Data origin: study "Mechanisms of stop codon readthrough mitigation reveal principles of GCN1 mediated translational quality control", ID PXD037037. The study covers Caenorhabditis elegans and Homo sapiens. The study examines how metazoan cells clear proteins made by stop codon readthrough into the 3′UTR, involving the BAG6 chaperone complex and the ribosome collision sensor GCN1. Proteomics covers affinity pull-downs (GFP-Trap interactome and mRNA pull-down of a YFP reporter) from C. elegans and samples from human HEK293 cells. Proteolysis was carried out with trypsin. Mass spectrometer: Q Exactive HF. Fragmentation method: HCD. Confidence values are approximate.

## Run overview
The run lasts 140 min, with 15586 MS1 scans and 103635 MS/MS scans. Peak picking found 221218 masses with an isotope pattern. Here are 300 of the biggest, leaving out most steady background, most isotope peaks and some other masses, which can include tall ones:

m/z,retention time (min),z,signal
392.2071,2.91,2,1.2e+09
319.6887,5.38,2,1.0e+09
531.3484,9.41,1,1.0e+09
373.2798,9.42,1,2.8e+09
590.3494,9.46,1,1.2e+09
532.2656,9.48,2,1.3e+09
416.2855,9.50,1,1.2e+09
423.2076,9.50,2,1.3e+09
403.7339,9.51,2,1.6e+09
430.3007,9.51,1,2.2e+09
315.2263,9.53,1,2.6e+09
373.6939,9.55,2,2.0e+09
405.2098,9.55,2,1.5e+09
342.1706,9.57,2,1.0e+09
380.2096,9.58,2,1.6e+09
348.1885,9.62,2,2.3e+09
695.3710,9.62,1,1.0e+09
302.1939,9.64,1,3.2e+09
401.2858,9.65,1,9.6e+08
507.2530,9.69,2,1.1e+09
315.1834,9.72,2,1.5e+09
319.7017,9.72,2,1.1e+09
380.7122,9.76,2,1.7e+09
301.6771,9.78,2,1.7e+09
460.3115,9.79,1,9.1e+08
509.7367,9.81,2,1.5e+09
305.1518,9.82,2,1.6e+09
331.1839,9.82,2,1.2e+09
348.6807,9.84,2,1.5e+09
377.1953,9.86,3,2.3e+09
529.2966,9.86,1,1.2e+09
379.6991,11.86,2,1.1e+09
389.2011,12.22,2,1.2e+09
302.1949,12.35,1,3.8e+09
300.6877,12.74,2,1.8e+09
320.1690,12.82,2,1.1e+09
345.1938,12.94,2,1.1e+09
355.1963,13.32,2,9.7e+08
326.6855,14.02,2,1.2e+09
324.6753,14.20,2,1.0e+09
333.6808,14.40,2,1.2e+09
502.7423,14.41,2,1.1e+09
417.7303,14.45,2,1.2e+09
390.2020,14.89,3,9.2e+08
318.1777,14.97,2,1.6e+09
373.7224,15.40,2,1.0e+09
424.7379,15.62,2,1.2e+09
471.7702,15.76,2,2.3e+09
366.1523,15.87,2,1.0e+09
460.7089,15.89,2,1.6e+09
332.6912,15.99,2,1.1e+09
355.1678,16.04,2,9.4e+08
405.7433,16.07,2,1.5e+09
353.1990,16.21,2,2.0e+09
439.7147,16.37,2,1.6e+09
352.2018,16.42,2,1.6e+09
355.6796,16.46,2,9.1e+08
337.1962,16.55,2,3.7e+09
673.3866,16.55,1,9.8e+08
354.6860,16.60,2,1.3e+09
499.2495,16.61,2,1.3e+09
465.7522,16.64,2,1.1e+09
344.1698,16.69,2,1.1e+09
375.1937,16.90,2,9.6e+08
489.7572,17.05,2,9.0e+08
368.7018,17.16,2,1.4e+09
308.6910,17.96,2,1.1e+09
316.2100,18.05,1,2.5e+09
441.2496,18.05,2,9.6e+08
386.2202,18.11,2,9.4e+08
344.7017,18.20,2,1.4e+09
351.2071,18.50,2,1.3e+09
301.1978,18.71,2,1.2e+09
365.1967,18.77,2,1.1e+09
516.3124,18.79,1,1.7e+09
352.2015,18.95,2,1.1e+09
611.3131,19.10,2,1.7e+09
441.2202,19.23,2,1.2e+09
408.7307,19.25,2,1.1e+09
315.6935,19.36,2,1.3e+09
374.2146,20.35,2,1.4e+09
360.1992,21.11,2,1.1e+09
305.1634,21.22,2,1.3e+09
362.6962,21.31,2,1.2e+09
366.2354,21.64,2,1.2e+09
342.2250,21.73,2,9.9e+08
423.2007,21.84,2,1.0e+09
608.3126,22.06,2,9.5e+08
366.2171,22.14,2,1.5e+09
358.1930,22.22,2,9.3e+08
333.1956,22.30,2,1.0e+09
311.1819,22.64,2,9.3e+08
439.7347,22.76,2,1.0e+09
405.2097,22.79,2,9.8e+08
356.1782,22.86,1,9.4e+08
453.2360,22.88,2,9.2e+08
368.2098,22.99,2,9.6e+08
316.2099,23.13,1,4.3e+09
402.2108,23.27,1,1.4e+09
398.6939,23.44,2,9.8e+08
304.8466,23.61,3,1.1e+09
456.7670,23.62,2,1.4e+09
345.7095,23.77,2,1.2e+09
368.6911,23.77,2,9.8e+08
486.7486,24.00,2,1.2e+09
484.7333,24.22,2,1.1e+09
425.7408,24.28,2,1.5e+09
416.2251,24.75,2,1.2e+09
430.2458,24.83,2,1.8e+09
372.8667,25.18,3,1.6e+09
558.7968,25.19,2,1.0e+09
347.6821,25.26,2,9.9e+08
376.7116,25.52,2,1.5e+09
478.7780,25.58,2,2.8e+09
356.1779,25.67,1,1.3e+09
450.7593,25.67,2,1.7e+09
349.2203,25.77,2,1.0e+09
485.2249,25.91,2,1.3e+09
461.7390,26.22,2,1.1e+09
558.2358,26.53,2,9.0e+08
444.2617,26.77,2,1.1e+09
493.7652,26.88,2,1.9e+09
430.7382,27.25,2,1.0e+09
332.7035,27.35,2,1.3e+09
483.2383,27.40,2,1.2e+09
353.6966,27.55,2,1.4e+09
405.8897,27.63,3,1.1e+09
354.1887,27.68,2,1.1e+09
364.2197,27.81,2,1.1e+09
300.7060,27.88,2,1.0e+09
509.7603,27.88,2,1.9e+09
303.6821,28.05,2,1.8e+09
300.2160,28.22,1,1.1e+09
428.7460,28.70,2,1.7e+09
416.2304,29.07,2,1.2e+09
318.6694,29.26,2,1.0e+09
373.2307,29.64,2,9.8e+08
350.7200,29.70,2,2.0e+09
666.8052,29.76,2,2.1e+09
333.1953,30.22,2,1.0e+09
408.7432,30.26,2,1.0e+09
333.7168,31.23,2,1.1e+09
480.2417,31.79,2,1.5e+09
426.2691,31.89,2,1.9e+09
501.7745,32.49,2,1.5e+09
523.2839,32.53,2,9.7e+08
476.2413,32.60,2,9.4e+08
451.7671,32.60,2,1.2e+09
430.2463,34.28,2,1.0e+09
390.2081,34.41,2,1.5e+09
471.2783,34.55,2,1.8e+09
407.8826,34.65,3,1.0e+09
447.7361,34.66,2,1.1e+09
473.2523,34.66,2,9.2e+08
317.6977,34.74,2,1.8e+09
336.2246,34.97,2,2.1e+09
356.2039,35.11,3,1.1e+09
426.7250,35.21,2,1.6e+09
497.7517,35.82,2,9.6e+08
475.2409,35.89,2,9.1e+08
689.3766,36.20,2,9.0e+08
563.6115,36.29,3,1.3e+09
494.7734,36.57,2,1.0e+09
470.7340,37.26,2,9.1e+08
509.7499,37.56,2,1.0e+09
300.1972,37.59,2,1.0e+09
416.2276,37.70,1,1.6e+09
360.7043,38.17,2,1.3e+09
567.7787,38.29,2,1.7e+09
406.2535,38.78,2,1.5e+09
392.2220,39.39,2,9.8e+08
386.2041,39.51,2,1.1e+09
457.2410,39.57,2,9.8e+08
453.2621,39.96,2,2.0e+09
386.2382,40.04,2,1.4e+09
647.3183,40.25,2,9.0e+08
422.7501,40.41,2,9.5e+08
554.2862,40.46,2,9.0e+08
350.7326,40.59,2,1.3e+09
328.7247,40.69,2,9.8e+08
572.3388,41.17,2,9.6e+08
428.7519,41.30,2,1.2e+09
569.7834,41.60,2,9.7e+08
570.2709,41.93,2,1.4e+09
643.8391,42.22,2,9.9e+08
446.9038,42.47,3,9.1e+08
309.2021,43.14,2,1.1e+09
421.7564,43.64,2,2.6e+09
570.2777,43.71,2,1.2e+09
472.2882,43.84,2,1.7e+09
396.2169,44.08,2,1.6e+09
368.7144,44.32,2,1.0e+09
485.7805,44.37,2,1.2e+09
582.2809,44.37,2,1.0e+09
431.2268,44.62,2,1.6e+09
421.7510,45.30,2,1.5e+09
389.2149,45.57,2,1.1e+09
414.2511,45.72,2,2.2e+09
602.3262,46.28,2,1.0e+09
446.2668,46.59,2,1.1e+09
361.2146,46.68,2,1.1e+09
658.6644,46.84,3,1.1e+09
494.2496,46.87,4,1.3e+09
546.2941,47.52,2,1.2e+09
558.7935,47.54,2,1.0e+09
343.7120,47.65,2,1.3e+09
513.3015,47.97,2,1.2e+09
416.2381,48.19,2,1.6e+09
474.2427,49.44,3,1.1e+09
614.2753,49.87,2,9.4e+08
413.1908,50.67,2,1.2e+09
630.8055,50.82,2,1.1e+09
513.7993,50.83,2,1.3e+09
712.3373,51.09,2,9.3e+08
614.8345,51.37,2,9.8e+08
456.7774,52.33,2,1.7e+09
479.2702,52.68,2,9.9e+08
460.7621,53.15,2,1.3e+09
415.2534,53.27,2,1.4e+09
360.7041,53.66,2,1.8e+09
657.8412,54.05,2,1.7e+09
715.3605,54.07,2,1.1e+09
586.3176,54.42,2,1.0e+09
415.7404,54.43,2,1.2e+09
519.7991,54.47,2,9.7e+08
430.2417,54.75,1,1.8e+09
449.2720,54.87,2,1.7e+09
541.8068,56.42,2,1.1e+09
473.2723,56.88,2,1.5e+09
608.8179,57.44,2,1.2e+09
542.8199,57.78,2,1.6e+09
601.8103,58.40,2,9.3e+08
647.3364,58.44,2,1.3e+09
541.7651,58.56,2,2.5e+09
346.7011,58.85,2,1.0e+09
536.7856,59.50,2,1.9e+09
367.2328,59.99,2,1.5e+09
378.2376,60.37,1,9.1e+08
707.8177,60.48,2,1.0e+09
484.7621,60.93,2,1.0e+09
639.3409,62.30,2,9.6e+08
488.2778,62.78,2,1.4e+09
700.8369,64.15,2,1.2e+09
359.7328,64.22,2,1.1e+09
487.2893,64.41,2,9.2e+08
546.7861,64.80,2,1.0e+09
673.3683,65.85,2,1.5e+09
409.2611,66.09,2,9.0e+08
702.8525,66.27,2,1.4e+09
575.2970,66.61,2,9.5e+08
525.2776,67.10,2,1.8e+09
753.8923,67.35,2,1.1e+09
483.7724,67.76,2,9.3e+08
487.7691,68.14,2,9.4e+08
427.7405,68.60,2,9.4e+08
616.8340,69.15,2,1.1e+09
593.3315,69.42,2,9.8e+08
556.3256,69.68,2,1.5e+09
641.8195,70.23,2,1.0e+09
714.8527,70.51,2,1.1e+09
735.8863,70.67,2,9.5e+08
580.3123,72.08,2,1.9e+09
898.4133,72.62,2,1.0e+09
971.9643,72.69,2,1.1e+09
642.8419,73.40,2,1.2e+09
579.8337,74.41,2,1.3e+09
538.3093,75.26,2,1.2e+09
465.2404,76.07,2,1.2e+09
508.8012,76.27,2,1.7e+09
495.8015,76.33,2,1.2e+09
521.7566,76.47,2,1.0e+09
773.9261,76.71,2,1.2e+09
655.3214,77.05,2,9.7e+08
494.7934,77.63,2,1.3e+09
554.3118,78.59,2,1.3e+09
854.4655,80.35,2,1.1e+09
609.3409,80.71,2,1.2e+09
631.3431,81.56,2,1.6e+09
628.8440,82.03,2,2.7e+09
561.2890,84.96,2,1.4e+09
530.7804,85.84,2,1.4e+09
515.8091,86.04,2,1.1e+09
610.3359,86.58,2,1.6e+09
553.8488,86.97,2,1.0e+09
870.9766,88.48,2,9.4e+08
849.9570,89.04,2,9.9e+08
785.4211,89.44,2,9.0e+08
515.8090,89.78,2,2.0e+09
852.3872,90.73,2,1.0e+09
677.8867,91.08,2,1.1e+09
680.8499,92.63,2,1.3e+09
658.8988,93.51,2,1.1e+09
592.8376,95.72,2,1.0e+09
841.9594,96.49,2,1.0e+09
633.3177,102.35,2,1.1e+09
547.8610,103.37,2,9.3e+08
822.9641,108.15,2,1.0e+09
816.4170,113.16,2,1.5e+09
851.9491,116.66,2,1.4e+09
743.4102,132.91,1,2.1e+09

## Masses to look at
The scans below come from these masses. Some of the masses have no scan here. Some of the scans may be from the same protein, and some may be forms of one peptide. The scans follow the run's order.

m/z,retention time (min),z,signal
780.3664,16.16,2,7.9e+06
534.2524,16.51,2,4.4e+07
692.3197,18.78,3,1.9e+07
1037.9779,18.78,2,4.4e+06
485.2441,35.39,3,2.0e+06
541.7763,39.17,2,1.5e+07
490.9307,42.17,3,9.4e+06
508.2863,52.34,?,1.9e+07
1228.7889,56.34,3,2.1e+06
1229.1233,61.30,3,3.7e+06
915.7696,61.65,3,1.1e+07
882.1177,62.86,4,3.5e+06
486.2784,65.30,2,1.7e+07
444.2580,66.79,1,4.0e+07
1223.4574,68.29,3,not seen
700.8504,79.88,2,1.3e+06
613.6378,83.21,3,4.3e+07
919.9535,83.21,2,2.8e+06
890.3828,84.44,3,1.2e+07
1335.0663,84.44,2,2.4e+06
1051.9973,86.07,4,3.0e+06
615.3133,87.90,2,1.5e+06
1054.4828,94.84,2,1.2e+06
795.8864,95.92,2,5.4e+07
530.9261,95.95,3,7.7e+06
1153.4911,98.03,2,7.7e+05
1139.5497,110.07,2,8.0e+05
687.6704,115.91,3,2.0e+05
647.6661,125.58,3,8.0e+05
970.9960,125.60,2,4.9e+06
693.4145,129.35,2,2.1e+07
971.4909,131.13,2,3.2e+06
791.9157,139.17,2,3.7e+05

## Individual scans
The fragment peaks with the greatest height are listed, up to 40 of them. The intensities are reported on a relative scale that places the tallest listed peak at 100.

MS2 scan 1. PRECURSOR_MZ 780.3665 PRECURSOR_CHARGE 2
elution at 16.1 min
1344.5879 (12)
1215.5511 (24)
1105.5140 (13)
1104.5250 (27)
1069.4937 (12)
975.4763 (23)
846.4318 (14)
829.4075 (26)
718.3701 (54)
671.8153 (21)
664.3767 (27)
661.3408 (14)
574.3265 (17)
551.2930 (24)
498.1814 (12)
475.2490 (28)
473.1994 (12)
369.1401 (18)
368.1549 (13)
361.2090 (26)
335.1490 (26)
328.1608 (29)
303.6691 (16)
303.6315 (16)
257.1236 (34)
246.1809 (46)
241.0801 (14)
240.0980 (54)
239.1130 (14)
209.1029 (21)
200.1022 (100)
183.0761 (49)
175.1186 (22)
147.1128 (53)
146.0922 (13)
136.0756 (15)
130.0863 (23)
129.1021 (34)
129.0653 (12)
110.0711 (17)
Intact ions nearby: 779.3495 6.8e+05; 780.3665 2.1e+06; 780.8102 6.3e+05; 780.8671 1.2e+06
Ions assigned:
y1-H2O: 129.1021
y1-NH3: 130.0863
y1: 147.1128
b2-NH3: 183.0761
b2: 200.1022
y2: 246.1809
internal-QQ: 257.1236
b3: 328.1608
y3: 361.2090
y4: 475.2490
y5: 574.3265
y6: 661.3408
y12-H2O^2+: 671.8153
y7: 718.3701
y8-NH3: 829.4075
y8: 846.4318
y9: 975.4763
y10: 1104.5250
y11-NH3: 1215.5511
Proposed peptide: AQQQEEQGSVNDVK (firm)

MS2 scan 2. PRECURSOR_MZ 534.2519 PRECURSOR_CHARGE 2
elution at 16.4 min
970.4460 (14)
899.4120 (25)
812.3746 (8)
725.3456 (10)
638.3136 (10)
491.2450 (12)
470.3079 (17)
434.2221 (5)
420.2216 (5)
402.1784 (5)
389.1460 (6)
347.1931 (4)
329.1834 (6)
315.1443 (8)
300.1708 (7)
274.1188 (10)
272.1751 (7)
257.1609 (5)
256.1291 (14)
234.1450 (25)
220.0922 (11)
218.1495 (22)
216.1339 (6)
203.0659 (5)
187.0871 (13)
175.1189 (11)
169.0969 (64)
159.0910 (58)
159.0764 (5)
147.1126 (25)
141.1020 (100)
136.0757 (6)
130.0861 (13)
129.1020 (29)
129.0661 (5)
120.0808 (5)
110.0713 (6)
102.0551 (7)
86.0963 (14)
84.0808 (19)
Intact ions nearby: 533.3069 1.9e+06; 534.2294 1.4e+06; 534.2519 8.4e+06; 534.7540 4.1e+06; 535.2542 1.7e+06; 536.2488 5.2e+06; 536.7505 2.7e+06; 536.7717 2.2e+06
Ions assigned:
Imm-K-NH3: 84.0808
Imm-E: 102.0551
Imm-F: 120.0808
y1-H2O: 129.1020
y1-NH3: 130.0861
a2: 141.1020
y1: 147.1126
internal-AS: 159.0764
b2: 169.0969
y2: 218.1495
b3: 256.1291
y3-H2O: 329.1834
y3: 347.1931
y4: 434.2221
y5: 491.2450
y6: 638.3136
y7: 725.3456
y8: 812.3746
y9: 899.4120
y10: 970.4460
Proposed peptide: PASSSFGSEAK (firm)

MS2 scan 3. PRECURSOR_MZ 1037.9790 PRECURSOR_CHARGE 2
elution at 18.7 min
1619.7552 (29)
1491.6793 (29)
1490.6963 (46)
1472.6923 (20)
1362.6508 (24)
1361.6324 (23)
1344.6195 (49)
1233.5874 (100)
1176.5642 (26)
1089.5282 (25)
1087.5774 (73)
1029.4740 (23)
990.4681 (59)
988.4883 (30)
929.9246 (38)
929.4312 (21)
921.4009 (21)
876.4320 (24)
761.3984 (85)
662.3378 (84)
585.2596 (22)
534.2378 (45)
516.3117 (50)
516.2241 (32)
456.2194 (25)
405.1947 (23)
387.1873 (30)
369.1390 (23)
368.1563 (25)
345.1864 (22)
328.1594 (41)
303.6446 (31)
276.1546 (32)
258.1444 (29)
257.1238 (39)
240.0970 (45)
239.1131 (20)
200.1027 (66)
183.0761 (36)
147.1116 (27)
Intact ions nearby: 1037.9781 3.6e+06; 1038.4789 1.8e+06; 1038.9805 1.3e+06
Compared with scan 1, the neutral mass is about 515.22 Da heavier. The peaks in common include scan 1's b2, b3 and y1. Moved by the same mass: that scan's y2 to 761.3984 (y6 here), y3 to 876.4320 (y7 here), y4 to 990.4681 (y8 here), y5 to 1089.5282 (y9 here), y6 to 1176.5642 (y10 here).
Ions assigned:
y1: 147.1116
b2-NH3: 183.0761
b2: 200.1027
internal-QQ: 257.1238
y2-H2O: 258.1444
y2: 276.1546
b3: 328.1594
y3-H2O: 387.1873
y3: 405.1947
b4: 456.2194
y4-H2O: 516.2241
y4: 534.2378
b5: 585.2596
y5: 662.3378
y6: 761.3984
y7: 876.4320
y16-H2O^2+: 929.4312
y16-NH3^2+: 929.9246
y8: 990.4681
parent-NH3^2+: 1029.4740
y9: 1089.5282
y10: 1176.5642
y11: 1233.5874
y12-NH3: 1344.6195
y12: 1361.6324
y13-H2O: 1472.6923
y13: 1490.6963
y14: 1619.7552
Proposed peptide: AQQQEEQGSVNDVKEEEK (firm)

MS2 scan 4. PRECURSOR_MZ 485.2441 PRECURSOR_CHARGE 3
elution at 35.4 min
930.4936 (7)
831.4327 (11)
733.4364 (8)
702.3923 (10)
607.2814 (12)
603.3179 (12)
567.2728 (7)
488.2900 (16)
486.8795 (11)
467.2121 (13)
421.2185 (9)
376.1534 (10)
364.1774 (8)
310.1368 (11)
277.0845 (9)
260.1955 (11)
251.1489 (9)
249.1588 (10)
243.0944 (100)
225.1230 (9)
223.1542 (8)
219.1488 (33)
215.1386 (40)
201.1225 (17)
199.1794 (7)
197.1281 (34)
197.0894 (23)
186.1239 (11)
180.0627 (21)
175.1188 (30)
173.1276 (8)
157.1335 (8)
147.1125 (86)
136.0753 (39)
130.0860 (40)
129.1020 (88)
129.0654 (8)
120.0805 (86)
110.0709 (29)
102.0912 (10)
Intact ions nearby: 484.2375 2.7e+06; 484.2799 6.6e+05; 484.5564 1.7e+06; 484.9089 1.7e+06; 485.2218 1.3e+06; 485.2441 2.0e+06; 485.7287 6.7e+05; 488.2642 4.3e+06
Ions assigned: no assignments
Proposed peptide: unidentified

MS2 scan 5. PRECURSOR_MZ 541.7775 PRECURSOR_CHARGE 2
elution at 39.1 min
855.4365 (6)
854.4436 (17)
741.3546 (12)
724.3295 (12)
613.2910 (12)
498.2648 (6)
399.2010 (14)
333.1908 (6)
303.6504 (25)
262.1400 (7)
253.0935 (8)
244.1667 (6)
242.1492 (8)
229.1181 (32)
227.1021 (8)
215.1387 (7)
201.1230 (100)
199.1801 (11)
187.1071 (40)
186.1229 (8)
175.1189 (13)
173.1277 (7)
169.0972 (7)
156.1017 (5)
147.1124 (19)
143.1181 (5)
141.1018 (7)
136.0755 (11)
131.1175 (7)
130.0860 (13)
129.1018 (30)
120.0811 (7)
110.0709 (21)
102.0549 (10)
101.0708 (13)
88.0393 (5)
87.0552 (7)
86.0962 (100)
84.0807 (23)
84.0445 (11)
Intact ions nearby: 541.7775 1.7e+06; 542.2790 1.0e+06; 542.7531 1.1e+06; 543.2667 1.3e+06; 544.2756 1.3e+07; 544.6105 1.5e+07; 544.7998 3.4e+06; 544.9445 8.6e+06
Ions assigned:
Imm-Q-NH3: 84.0445
Imm-K-NH3: 84.0807
Imm-L/I: 86.0962
a1: 88.0393
Imm-Q: 101.0708
Imm-H: 110.0709
y1-H2O: 129.1018
y1-NH3: 130.0860
y1: 147.1124
a2: 201.1230
b2: 229.1181
internal-LQ: 242.1492
internal-HD: 253.0935
y2: 262.1400
y3: 399.2010
y4: 498.2648
y5: 613.2910
y6-NH3: 724.3295
y6: 741.3546
y7: 854.4436
Proposed peptide: DILQDVHDK (firm)

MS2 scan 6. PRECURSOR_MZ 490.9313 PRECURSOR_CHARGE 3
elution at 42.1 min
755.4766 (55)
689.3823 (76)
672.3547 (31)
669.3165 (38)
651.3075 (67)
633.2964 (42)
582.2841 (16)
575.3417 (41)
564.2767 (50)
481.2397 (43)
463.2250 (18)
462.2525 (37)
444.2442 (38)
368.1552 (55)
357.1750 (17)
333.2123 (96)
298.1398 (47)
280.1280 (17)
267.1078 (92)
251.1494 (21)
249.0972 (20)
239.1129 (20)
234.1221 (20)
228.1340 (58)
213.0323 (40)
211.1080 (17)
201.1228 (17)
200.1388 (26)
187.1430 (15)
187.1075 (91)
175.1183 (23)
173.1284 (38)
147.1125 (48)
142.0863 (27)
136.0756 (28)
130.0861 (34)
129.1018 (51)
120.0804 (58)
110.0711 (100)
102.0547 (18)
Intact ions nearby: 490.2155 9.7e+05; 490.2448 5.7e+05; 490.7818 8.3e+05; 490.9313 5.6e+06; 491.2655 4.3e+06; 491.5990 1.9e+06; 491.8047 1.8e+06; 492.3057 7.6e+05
Ions assigned:
Imm-E: 102.0547
Imm-H: 110.0711
y1-H2O: 129.1018
y1-NH3: 130.0861
y1: 147.1125
internal-SL-CO: 173.1284
internal-LN-CO: 200.1388
internal-SL: 201.1228
internal-LN: 228.1340
a2: 239.1129
b2-H2O: 249.0972
b2: 267.1078
y2: 333.2123
internal-NLE: 357.1750
b3: 368.1552
y3-H2O: 444.2442
y3: 462.2525
b4-H2O: 463.2250
b4: 481.2397
b5-H2O: 564.2767
y4: 575.3417
b5: 582.2841
b6-H2O: 651.3075
b6: 669.3165
y5-NH3: 672.3547
y5: 689.3823
Proposed peptide: HETLTSLNLEK[Carboxymethyl]K (fair)

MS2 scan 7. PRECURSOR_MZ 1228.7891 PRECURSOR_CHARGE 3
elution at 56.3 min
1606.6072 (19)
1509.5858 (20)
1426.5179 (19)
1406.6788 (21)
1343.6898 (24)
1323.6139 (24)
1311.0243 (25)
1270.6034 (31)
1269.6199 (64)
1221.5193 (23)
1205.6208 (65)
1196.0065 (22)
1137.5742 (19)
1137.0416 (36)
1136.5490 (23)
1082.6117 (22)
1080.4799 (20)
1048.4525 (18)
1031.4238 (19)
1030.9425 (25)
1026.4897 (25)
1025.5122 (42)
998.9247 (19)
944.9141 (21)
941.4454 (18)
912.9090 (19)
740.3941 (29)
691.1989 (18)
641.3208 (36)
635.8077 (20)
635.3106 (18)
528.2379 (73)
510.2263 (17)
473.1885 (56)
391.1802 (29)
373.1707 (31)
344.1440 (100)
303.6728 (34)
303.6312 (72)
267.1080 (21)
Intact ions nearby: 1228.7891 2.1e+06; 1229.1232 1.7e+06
Ions assigned:
internal-HE: 267.1080
b3: 344.1440
y3-H2O: 373.1707
y3: 391.1802
b4: 473.1885
y4-H2O: 510.2263
y4: 528.2379
y11^2+: 635.3106
y11^2+ isotope: 635.8077
y5: 641.3208
y6: 740.3941
y16-CH4SO^2+: 912.9090
y16^2+: 944.9141
y18^2+: 1030.9425
y19^2+: 1080.4799
y11-CH4SO: 1205.6208
y11: 1269.6199
y12: 1406.6788
Proposed peptide: DLDEMDDDDDDDDVGDHDDDHPGM[Oxidation]EVVLHEDK via the M+1 peak (fair); DLDEMDDDDDDDDVGDHDDDHP[Oxidation]GMEVVLHEDK via the M+1 peak (speculative)
Too few site-determining ions to place the modification firmly.

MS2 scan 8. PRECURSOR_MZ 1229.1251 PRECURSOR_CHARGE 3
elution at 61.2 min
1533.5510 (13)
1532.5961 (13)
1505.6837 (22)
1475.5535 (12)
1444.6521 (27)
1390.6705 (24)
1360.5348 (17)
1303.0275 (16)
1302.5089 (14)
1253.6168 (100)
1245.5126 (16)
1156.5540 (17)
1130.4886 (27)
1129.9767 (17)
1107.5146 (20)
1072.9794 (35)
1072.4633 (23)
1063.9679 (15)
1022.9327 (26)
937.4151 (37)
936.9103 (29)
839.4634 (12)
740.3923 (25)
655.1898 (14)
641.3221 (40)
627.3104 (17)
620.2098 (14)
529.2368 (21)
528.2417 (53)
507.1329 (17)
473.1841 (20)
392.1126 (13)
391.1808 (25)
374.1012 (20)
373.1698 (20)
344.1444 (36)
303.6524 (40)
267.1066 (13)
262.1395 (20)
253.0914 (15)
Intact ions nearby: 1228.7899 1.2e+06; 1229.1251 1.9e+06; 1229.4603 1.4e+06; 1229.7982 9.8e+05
Ions assigned:
internal-DH: 253.0914
y2: 262.1395
internal-HE: 267.1066
b3: 344.1444
y3-H2O: 373.1698
internal-DEM[Oxidation]-H2O: 374.1012
y3: 391.1808
internal-DEM[Oxidation]: 392.1126
b4: 473.1841
y4: 528.2417
y11^2+: 627.3104
y5: 641.3221
y6: 740.3923
y7: 839.4634
y16^2+: 936.9103
y16^2+ isotope: 937.4151
y18^2+: 1022.9327
y19-NH3^2+: 1063.9679
y19^2+: 1072.4633
y20^2+: 1129.9767
y10: 1156.5540
y11: 1253.6168
y23^2+: 1302.5089
y12: 1390.6705
y13: 1505.6837
y27^2+: 1532.5961
Proposed peptide: DLDEM[Oxidation]DDDDDDDDVGDHDDDHPGMEVVLHEDK via the M+2 peak (firm)

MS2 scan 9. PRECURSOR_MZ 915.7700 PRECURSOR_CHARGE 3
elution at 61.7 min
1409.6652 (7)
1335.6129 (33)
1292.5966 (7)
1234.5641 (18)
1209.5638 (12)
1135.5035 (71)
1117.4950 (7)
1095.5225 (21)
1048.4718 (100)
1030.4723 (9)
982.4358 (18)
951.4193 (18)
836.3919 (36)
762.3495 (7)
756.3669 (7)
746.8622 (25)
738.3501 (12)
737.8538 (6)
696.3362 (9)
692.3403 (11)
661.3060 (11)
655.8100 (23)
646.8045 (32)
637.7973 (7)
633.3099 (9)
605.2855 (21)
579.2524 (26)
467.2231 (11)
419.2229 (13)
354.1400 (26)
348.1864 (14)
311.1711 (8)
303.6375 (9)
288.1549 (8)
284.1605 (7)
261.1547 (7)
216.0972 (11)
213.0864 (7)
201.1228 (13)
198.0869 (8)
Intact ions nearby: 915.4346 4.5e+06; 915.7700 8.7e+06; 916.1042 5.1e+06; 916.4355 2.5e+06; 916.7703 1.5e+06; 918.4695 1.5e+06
Ions assigned:
b2-H2O: 198.0869
internal-TV: 201.1228
internal-PD: 213.0864
b2: 216.0972
y3: 261.1547
internal-VSP: 284.1605
internal-TVS: 288.1549
y4: 348.1864
y5: 419.2229
y6: 579.2524
y7: 692.3403
b14^2+: 756.3669
y8-NH3: 762.3495
y9: 836.3919
y10: 951.4193
y11-H2O: 1030.4723
y11: 1048.4718
y12-H2O: 1117.4950
y12: 1135.5035
y13: 1234.5641
y14: 1335.6129
Proposed peptide: TNHIGH[Oxidation]TGYVNTVTVSPDGSLC[Carbamidomethyl]ASGGK (speculative); TNH[Oxidation]IGHTGYVNTVTVSPDGSLC[Carbamidomethyl]ASGGK (speculative)
Too few site-determining ions to place the modification firmly.

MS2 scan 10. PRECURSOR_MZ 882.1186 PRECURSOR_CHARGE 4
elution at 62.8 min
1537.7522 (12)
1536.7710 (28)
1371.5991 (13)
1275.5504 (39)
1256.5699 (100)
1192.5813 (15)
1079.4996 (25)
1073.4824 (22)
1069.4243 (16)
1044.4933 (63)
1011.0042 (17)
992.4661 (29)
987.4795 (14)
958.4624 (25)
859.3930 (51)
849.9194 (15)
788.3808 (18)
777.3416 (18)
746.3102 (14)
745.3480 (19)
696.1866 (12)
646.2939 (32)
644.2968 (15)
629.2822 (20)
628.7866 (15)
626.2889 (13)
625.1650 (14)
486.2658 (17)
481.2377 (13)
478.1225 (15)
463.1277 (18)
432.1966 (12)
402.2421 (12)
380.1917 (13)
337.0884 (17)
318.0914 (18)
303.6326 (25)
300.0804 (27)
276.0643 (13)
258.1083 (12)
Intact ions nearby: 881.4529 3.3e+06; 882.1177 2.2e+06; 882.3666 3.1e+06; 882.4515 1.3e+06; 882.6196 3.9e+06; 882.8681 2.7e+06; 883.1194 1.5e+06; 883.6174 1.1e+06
Ions assigned:
internal-GEA: 258.1083
internal-DC[Carbamidomethyl]: 276.0643
internal-DSD-H2O: 300.0804
internal-DSD: 318.0914
b3: 380.1917
internal-SDC[Carbamidomethyl]D: 478.1225
b4: 481.2377
y4: 486.2658
b5-H2O: 626.2889
y11^2+: 628.7866
b5: 644.2968
y5: 646.2939
b6: 745.3480
y6: 777.3416
b8: 859.3930
b9: 958.4624
y8: 987.4795
y9: 1044.4933
y19^2+: 1069.4243
b10: 1073.4824
y11: 1256.5699
b12: 1275.5504
y12: 1371.5991
Proposed peptide: IEHTYTGGVDSDLGEAM[Oxidation]SDC[Carbamidomethyl]DPDGPLMC[Carbamidomethyl]HTTK (firm)

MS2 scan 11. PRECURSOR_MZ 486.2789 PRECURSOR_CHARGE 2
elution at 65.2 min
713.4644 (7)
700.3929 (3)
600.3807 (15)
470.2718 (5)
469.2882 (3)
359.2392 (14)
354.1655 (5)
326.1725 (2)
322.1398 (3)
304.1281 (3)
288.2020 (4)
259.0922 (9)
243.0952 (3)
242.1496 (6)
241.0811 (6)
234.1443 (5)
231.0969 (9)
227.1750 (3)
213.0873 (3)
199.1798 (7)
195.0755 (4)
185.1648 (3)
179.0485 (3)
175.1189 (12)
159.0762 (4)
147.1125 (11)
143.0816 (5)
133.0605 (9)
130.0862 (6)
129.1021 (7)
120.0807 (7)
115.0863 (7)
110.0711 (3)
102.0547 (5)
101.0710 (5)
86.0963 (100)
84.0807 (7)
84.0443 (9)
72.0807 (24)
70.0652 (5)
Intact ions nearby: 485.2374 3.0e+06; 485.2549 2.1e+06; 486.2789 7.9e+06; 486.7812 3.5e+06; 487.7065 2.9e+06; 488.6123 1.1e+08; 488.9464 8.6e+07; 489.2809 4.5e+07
Ions assigned:
Imm-E-H2O: 84.0443
Imm-L/I: 86.0963
Imm-Q: 101.0710
a1: 102.0547
y1: 175.1189
internal-LL-CO: 199.1798
internal-LL: 227.1750
a2: 231.0969
b2-H2O: 241.0811
internal-LQ: 242.1496
b2: 259.0922
y2: 288.2020
b3-H2O: 354.1655
y3: 359.2392
y4-H2O: 469.2882
y4-NH3: 470.2718
y5: 600.3807
y6: 713.4644
Proposed peptide: EELLQALR (firm)

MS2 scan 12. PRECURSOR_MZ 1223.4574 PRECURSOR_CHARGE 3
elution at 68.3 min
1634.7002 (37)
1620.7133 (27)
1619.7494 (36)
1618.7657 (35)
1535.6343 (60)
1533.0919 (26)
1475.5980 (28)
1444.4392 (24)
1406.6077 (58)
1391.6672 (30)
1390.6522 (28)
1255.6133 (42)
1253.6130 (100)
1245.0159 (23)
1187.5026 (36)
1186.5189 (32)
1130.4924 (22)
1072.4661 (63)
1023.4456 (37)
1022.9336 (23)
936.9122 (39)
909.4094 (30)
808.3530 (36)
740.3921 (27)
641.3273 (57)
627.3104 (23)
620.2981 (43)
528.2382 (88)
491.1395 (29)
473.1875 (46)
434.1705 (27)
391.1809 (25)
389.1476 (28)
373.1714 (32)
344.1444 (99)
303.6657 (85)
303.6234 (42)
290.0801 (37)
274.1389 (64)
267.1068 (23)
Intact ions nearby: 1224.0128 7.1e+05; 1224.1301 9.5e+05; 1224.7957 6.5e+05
Ions assigned:
internal-HE: 267.1068
b3: 344.1444
y3-H2O: 373.1714
y3: 391.1809
b4: 473.1875
internal-DEMD: 491.1395
y4: 528.2382
y11^2+: 627.3104
y5: 641.3273
y6: 740.3921
y16^2+: 936.9122
y18^2+: 1022.9336
y19^2+: 1072.4661
y21^2+: 1187.5026
y22^2+: 1245.0159
y11: 1253.6130
y12: 1390.6522
y12 isotope: 1391.6672
y14: 1620.7133
Proposed peptide: DLDEMDDDDDDDDVGDHDDDHPGMEVVLHEDK via the M+1 peak (good)

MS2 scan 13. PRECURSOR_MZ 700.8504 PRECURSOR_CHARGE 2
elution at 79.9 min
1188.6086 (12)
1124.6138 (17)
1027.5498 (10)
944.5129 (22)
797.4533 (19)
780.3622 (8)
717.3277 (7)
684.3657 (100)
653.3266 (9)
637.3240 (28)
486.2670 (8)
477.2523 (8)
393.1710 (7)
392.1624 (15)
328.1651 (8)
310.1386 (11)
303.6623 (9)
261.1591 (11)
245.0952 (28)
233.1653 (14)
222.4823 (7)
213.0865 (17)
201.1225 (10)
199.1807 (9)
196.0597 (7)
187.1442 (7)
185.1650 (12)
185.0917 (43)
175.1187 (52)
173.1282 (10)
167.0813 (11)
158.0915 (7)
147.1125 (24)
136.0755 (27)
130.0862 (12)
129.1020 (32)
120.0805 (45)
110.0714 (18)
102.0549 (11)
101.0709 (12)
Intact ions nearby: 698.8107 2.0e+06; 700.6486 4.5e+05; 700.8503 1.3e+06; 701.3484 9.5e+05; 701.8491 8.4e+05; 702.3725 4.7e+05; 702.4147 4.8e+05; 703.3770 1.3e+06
Ions assigned:
Imm-F: 120.0805
y1-NH3: 158.0915
y1: 175.1187
a2: 185.0917
b2: 213.0865
internal-FI-CO: 233.1653
internal-PM[Oxidation]: 245.0952
internal-FI: 261.1591
b3: 310.1386
internal-PM[Oxidation]F: 392.1624
y4: 486.2670
b6-CH4SO: 653.3266
y6: 684.3657
b6: 717.3277
y7: 797.4533
y8: 944.5129
y9-CH4SO: 1027.5498
y10-CH4SO: 1124.6138
y10: 1188.6086
Proposed peptide: DPPM[Oxidation]FIPTPVDR (good)

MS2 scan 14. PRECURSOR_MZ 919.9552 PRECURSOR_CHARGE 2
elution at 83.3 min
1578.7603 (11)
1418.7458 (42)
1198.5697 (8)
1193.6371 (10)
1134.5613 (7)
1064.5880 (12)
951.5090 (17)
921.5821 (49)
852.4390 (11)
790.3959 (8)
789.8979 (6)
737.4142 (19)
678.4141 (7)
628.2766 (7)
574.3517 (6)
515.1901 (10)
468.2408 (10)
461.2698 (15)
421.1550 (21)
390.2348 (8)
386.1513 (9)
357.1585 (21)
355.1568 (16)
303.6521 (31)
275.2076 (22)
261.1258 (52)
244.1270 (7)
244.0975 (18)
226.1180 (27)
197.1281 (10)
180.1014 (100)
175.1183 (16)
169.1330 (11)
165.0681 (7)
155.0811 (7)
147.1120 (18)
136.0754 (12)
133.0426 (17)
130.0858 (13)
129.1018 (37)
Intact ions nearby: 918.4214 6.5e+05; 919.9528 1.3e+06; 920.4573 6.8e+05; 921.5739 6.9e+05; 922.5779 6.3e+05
Ions assigned:
y1-H2O: 129.1018
y1-NH3: 130.0858
Imm-C(cam): 133.0426
Imm-Y: 136.0754
y1: 147.1120
b2-CH4SO: 197.1281
internal-PQ: 226.1180
internal-DK: 244.1270
b2: 261.1258
y2: 275.2076
internal-PQE: 355.1568
b3-CH4SO: 357.1585
y3: 390.2348
b3: 421.1550
y4: 461.2698
internal-PQEI: 468.2408
internal-C[Carbamidomethyl]PQE: 515.1901
y5: 574.3517
y6: 737.4142
y13^2+: 789.8979
y13^2+ isotope: 790.3959
y7: 852.4390
y8: 951.5090
y9: 1064.5880
y10: 1193.6371
y12: 1418.7458
y13: 1578.7603
Proposed peptide: LM[Oxidation]C[Carbamidomethyl]PQEIVDYIADKK (firm)

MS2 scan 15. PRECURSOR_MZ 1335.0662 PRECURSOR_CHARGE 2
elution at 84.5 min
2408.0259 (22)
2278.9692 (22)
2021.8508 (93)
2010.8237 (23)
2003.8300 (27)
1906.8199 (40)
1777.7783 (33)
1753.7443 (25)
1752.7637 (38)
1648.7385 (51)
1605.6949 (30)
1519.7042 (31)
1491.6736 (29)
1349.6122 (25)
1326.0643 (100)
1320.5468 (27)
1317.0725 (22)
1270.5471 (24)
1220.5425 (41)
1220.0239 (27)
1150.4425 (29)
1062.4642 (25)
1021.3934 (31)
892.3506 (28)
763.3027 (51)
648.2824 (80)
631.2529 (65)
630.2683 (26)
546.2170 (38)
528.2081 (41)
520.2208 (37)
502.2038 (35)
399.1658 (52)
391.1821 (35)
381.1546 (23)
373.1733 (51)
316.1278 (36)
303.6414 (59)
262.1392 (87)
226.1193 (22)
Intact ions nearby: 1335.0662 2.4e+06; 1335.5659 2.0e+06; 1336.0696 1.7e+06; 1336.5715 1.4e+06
Ions assigned:
y2: 262.1392
internal-WE: 316.1278
y3-H2O: 373.1733
y3: 391.1821
b3-H2O: 399.1658
y4: 520.2208
b4-H2O: 528.2081
b4: 546.2170
y5-H2O: 630.2683
y5-NH3: 631.2529
y5: 648.2824
y6: 763.3027
y7: 892.3506
y8: 1021.3934
y17^2+: 1062.4642
y9: 1150.4425
y19^2+: 1220.0239
b9: 1220.5425
y20^2+: 1270.5471
y11: 1320.5468
parent-H2O^2+: 1326.0643
b10: 1349.6122
b12: 1519.7042
y13: 1605.6949
b13: 1648.7385
y14: 1752.7637
b14: 1777.7783
b15: 1906.8199
b16-H2O: 2003.8300
y16: 2010.8237
b16: 2021.8508
b18: 2278.9692
b19: 2408.0259
Proposed peptide: ETWELEEFREGIEEEDQEEDK (firm)

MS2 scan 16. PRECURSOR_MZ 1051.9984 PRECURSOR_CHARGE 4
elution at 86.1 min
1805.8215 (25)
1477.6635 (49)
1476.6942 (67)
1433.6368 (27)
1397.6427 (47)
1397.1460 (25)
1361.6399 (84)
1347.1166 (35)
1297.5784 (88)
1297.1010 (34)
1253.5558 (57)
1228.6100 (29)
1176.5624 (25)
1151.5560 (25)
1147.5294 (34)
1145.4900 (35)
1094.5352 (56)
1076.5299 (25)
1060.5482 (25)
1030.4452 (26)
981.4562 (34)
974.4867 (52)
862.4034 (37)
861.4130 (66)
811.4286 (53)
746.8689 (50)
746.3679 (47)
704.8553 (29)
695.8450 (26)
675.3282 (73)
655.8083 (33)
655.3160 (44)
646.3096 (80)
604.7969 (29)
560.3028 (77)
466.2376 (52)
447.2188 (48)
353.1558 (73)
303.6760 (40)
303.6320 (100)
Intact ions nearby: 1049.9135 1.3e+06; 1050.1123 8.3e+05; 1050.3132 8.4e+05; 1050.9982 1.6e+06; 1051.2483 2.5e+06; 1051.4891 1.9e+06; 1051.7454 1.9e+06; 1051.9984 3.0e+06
Ions assigned:
b3: 353.1558
y4: 447.2188
b4: 466.2376
y5: 560.3028
y6: 675.3282
y7: 861.4130
y8: 974.4867
y22^2+: 1147.5294
y10: 1176.5624
y24^2+: 1253.5558
y25^2+: 1297.1010
y12: 1361.6399
y27^2+: 1397.1460
y27^2+ isotope: 1397.6427
y13: 1476.6942
y17: 1805.8215
Proposed peptide: TNHIGH[Oxidation]TGYVNTVTVSPDGSLC[Carbamidomethyl]ASGGKDGQAMLWDLNEGK via the M+2 peak (tentative); TNHIGHTGYVNTVTVSP[Oxidation]DGSLC[Carbamidomethyl]ASGGKDGQAMLWDLNEGK via the M+2 peak (speculative)
Too few site-determining ions to place the modification firmly.

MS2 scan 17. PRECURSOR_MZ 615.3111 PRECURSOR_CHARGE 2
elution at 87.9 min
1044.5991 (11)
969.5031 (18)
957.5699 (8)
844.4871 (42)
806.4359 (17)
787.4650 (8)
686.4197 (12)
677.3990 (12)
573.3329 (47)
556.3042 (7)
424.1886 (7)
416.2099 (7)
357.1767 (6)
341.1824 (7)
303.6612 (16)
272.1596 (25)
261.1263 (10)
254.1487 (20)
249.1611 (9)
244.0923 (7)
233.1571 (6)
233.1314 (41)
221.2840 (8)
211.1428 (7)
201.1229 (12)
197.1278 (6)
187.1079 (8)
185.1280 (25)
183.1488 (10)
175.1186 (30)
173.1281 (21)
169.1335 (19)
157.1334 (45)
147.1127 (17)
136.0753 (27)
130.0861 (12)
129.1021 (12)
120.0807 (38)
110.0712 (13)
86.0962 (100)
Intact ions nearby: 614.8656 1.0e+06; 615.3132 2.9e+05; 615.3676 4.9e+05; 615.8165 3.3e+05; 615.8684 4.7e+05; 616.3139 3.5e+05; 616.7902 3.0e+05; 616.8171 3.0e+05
Ions assigned:
Imm-L/I: 86.0962
Imm-F: 120.0807
Imm-Y: 136.0753
y1: 175.1186
b2-CH4SO: 197.1278
a2: 233.1314
b2: 261.1263
b3: 424.1886
y5: 677.3990
y6: 806.4359
y7: 969.5031
Proposed peptide: M[Oxidation]LYEFILER (firm)
Probable co-eluting peptide: ALSLGTIPSLTR [z=2] - b2 185.1280, b3 272.1596, y5 573.3329, y6 686.4197, y7 787.4650, y8 844.4871, y9 957.5699, y10 1044.5991

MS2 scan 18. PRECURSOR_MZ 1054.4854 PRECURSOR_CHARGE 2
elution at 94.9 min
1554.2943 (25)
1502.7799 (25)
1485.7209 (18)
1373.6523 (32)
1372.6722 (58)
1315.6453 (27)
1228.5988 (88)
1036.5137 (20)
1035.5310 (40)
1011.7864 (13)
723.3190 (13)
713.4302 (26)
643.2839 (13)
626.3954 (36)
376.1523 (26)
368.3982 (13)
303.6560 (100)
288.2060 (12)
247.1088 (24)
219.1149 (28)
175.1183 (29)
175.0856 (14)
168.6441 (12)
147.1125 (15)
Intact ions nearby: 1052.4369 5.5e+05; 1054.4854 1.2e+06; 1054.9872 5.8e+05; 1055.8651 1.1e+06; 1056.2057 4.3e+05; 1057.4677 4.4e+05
Ions assigned: no assignments
Proposed peptide: not identified

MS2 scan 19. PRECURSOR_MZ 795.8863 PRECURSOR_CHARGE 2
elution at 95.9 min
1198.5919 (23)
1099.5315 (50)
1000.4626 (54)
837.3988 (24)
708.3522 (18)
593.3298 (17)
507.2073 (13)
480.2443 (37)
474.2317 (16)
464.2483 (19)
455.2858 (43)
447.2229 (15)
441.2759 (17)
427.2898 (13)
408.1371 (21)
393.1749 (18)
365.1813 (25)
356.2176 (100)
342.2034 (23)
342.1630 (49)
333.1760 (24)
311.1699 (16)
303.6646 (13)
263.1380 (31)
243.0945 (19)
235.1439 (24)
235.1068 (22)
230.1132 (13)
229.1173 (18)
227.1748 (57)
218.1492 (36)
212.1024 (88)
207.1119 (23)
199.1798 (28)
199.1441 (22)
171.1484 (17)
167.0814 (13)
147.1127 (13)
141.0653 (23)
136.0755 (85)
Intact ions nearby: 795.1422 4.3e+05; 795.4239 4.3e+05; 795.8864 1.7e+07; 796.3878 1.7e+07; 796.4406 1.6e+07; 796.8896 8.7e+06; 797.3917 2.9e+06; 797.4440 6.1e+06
Ions assigned:
Imm-Y: 136.0755
b2-H2O: 141.0653
y1: 147.1127
internal-VV-CO: 171.1484
internal-VV: 199.1441
internal-AY-CO: 207.1119
b3-H2O: 212.1024
y2: 218.1492
internal-DI: 229.1173
b3: 230.1132
internal-AY: 235.1068
internal-YV-CO: 235.1439
internal-YV: 263.1380
y3: 333.1760
a4: 365.1813
b4: 393.1749
internal-YED: 408.1371
internal-IFDA: 447.2229
b5-H2O: 474.2317
y4: 480.2443
internal-VYED: 507.2073
y5: 593.3298
y6: 708.3522
y7: 837.3988
y8: 1000.4626
y9: 1099.5315
y10: 1198.5919
Proposed peptide: GTAYVVYEDIFDAK (firm)

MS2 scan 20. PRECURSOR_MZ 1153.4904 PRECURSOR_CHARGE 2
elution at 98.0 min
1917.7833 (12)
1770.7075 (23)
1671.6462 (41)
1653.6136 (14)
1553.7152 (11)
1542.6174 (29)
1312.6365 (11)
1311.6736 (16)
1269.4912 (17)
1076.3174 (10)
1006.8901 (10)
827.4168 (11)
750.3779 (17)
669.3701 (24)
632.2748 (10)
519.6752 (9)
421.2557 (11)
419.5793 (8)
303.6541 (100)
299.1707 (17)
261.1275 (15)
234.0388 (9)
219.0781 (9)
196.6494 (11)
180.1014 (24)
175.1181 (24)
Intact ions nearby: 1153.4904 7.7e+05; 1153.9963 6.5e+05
Ions assigned:
y1: 175.1181
b2: 261.1275
y3: 421.2557
y6: 750.3779
y10: 1269.4912
y12: 1542.6174
y13: 1671.6462
y14: 1770.7075
y15: 1917.7833
Proposed peptide: LM[Oxidation]AGFVEC[Carbamidomethyl]LDC[Carbamidomethyl]EDAEEFVR (firm)

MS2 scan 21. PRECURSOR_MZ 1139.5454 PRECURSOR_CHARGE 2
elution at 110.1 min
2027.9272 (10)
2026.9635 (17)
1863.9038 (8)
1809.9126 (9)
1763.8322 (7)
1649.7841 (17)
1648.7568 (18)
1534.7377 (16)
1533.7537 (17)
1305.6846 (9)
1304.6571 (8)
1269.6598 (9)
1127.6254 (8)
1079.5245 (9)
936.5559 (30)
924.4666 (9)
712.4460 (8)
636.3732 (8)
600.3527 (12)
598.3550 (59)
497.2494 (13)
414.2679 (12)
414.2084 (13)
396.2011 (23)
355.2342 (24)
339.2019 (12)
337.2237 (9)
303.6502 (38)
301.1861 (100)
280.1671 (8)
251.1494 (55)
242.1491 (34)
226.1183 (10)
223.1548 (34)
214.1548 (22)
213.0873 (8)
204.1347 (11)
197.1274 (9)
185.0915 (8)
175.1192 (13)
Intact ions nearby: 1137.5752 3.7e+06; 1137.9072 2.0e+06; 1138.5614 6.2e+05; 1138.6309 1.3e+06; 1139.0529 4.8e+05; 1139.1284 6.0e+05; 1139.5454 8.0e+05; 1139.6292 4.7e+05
Ions assigned:
y1: 175.1192
a2: 223.1548
b2: 251.1494
b3-H2O: 396.2011
b3: 414.2084
b4-H2O: 497.2494
y16: 1763.8322
y18: 2027.9272
Proposed peptide: HLYTLP[Oxidation]GNDVINAM[Oxidation]SFSPNR (speculative)

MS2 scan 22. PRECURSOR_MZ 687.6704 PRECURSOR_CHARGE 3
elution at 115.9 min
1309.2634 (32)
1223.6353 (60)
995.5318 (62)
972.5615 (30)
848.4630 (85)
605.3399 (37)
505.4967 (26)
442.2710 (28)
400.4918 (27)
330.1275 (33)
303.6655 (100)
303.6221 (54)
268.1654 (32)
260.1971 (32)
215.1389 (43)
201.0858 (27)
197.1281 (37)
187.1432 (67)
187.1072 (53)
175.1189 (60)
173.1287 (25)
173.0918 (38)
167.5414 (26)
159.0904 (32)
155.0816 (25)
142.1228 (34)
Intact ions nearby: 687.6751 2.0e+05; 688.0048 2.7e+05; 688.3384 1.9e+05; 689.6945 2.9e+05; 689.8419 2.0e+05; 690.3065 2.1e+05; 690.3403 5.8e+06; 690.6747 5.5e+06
Ions assigned:
internal-GP: 155.0816
internal-TA: 173.0918
y1: 175.1189
a2: 187.1432
b2-H2O: 197.1281
internal-AE: 201.0858
b2: 215.1389
b3-H2O: 268.1654
internal-AEE: 330.1275
y5: 605.3399
y7: 848.4630
y8: 995.5318
y10: 1223.6353
Proposed peptide: ITAEEMYDIFGK[Carboxymethyl]YGPIR (tentative)

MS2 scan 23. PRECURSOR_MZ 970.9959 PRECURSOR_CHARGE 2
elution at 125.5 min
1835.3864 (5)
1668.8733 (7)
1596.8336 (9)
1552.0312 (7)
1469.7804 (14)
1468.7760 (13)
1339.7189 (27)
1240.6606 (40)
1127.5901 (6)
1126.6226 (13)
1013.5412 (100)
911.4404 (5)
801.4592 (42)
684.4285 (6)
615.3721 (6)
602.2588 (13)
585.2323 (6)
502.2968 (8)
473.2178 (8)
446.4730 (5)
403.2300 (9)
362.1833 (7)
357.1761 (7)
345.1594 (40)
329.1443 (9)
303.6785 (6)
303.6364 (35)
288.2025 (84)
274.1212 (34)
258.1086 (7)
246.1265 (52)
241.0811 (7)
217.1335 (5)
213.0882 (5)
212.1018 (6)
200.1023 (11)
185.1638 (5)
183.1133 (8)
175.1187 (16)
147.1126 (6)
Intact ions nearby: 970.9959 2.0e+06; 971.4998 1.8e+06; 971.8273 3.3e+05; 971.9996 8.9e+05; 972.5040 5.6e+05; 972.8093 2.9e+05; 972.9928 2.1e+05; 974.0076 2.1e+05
Ions assigned:
y1: 175.1187
internal-AQ: 200.1023
internal-PD: 213.0882
a2: 246.1265
internal-QE: 258.1086
b2: 274.1212
y2: 288.2025
internal-AQE: 329.1443
b3: 345.1594
internal-QEV: 357.1761
y3: 403.2300
b4: 473.2178
y4: 502.2968
b5-NH3: 585.2323
b5: 602.2588
y6: 801.4592
y8: 1013.5412
y9: 1126.6226
y10: 1240.6606
y12: 1468.7760
y12 isotope: 1469.7804
y13: 1596.8336
Proposed peptide: C[Carbamidomethyl]LAQEVNIPDWIVDLR (firm)

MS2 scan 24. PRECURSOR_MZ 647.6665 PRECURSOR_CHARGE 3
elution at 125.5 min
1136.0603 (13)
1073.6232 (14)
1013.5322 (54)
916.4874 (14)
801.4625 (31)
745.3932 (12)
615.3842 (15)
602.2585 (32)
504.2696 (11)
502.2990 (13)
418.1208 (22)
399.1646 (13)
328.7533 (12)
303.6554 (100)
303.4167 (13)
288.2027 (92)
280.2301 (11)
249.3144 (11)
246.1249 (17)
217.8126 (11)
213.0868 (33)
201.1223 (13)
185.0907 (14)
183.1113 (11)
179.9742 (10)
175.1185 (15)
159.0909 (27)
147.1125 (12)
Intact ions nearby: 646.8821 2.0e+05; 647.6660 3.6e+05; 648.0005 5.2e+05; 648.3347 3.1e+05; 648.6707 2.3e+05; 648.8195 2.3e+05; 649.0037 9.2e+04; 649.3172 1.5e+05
Same neutral mass as scan 23, at another charge and at about the same time. The peaks in common include that scan's b5, y1, y2, y4, y6 and y8.
Ions assigned:
Imm-W: 159.0909
y1: 175.1185
internal-PD-CO: 185.0907
internal-PD: 213.0868
a2: 246.1249
y2: 288.2027
internal-PDW: 399.1646
y4: 502.2990
b5: 602.2585
y5: 615.3842
y6: 801.4625
y7: 916.4874
y8: 1013.5322
Proposed peptide: C[Carbamidomethyl]LAQEVNIPDWIVDLR (firm)

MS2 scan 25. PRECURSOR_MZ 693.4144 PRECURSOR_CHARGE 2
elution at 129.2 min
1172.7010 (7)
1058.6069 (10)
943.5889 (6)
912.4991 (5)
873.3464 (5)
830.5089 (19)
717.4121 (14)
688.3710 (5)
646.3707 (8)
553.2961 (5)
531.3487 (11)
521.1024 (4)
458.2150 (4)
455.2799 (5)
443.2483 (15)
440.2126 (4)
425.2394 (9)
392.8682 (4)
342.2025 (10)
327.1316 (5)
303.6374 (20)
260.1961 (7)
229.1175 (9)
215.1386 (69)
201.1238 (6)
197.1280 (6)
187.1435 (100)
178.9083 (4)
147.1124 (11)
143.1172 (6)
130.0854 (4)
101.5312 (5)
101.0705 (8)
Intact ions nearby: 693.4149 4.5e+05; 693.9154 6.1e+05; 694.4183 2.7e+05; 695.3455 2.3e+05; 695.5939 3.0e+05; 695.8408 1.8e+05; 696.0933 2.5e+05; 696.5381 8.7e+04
Ions assigned:
y1-NH3: 130.0854
y1: 147.1124
a2: 187.1435
b2-H2O: 197.1280
internal-LD-CO: 201.1238
b2: 215.1386
internal-LD: 229.1175
y2: 260.1961
internal-LLD: 342.2025
b4-H2O: 425.2394
b4: 443.2483
y5: 531.3487
y6: 646.3707
y7: 717.4121
b9: 912.4991
y10: 1058.6069
Proposed peptide: TLLDILADGTILK (firm)

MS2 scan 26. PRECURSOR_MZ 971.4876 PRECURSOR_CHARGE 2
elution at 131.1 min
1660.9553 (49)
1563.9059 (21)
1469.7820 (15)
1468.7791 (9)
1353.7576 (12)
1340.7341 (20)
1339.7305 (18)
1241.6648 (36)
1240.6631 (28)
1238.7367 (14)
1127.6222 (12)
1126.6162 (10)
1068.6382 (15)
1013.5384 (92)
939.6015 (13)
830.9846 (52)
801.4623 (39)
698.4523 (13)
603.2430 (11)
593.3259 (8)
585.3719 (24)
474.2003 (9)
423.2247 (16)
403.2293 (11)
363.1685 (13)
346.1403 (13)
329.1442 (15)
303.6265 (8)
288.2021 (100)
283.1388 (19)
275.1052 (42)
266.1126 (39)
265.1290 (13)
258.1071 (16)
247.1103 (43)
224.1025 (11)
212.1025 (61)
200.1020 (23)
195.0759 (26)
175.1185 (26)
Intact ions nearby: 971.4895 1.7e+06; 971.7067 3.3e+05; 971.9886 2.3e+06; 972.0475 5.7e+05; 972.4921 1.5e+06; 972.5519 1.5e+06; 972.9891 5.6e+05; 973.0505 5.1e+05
Ions assigned: no assignments
Proposed peptide: unassigned

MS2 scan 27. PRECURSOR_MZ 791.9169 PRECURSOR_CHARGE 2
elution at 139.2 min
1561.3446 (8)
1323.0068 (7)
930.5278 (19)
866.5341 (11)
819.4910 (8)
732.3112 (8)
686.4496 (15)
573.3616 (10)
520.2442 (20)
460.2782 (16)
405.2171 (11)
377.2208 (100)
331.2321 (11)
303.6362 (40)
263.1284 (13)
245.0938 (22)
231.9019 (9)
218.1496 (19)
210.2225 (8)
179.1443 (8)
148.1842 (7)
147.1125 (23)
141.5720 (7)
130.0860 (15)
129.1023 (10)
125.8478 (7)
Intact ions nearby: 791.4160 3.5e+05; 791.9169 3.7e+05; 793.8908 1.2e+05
Ions assigned:
y1-H2O: 129.1023
y1-NH3: 130.0860
y1: 147.1125
y2: 218.1496
y3: 331.2321
y4: 460.2782
y5: 573.3616
y6: 686.4496
y8-CH4SO: 866.5341
y8: 930.5278
Proposed peptide: KFFDDPM[Oxidation]LLELAK (good)

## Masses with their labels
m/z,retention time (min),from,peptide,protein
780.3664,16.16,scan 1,AQQQEEQGSVNDVK,LAS1L
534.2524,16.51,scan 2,PASSSFGSEAK,LAS1L
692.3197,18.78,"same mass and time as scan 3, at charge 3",AQQQEEQGSVNDVKEEEK,LAS1L
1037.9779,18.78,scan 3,AQQQEEQGSVNDVKEEEK,LAS1L
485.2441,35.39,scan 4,unknown,-
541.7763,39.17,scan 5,DILQDVHDK,NUP205
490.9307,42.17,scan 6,HETLTSLNLEK[Carboxymethyl]K (uncertain),"FAM162A, if the peptide is right"
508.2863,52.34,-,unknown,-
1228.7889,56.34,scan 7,DLDEMDDDDDDDDVGDHDDDHPGM[Oxidation]EVVLHEDK via the M+1 peak (site uncertain),EFTUD2
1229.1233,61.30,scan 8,DLDEM[Oxidation]DDDDDDDDVGDHDDDHPGMEVVLHEDK via the M+2 peak,EFTUD2
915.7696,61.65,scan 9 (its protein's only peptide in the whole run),TNHIGH[Oxidation]TGYVNTVTVSPDGSLC[Carbamidomethyl]ASGGK (only a guess),"rack-1, if the peptide is right (rests on one peptide)"
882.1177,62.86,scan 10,IEHTYTGGVDSDLGEAM[Oxidation]SDC[Carbamidomethyl]DPDGPLMC[Carbamidomethyl]HTTK,EFTUD2
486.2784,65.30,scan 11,EELLQALR,EXD2
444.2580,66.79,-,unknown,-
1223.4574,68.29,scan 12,DLDEMDDDDDDDDVGDHDDDHPGMEVVLHEDK via the M+1 peak,EFTUD2
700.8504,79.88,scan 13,DPPM[Oxidation]FIPTPVDR,NUP205
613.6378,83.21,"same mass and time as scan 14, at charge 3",LM[Oxidation]C[Carbamidomethyl]PQEIVDYIADKK,NDUFAB1
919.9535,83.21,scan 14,LM[Oxidation]C[Carbamidomethyl]PQEIVDYIADKK,NDUFAB1
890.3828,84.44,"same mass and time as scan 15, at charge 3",ETWELEEFREGIEEEDQEEDK,LAS1L
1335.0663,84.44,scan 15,ETWELEEFREGIEEEDQEEDK,LAS1L
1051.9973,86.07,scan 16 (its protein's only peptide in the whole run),TNHIGH[Oxidation]TGYVNTVTVSPDGSLC[Carbamidomethyl]ASGGKDGQAMLWDLNEGK via the M+2 peak (site uncertain),rack-1 (rests on one peptide)
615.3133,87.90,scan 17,M[Oxidation]LYEFILER,IFRD1
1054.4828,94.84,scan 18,unknown,-
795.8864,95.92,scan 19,GTAYVVYEDIFDAK,SF3B6
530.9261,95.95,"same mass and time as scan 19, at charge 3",GTAYVVYEDIFDAK,SF3B6
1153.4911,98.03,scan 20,LM[Oxidation]AGFVEC[Carbamidomethyl]LDC[Carbamidomethyl]EDAEEFVR,NUP205
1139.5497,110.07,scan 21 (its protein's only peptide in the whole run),HLYTLP[Oxidation]GNDVINAM[Oxidation]SFSPNR (only a guess),"rack-1, if the peptide is right (rests on one peptide)"
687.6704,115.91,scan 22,ITAEEMYDIFGK[Carboxymethyl]YGPIR (only a guess),"SF3B6, if the peptide is right"
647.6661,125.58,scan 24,C[Carbamidomethyl]LAQEVNIPDWIVDLR,LAS1L
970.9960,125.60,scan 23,C[Carbamidomethyl]LAQEVNIPDWIVDLR,LAS1L
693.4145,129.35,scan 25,TLLDILADGTILK,EXD2
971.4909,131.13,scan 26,unknown,-
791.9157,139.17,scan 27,KFFDDPM[Oxidation]LLELAK,EFTUD2

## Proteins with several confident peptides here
- Scans 1, 2, 3, 15, 23 and 24: 5 peptides of Ribosomal biogenesis protein LAS1L (LAS1L, Q9Y4W2, Homo sapiens). These scans cover residues 140-155, 195-215 and 541-569 of its 734 residues.
- Scans 5, 13 and 20: 3 peptides of Nuclear pore complex protein Nup205 (NUP205, Q92621, Homo sapiens). These scans cover residues 947-965, 1313-1321 and 1604-1615 of its 2012 residues.
- Scans 7, 8, 10, 12 and 27: 3 peptides of 116 kDa U5 small nuclear ribonucleoprotein component (EFTUD2, Q15029, Homo sapiens). These scans cover residues 32-63, 449-480 and 951-963 of its 972 residues.
- Scans 11 and 25: 2 peptides of Exonuclease 3'-5' domain-containing protein 2 (EXD2, Q9NVH0, Homo sapiens). These scans cover residues 151-163 and 521-528 of its 621 residues.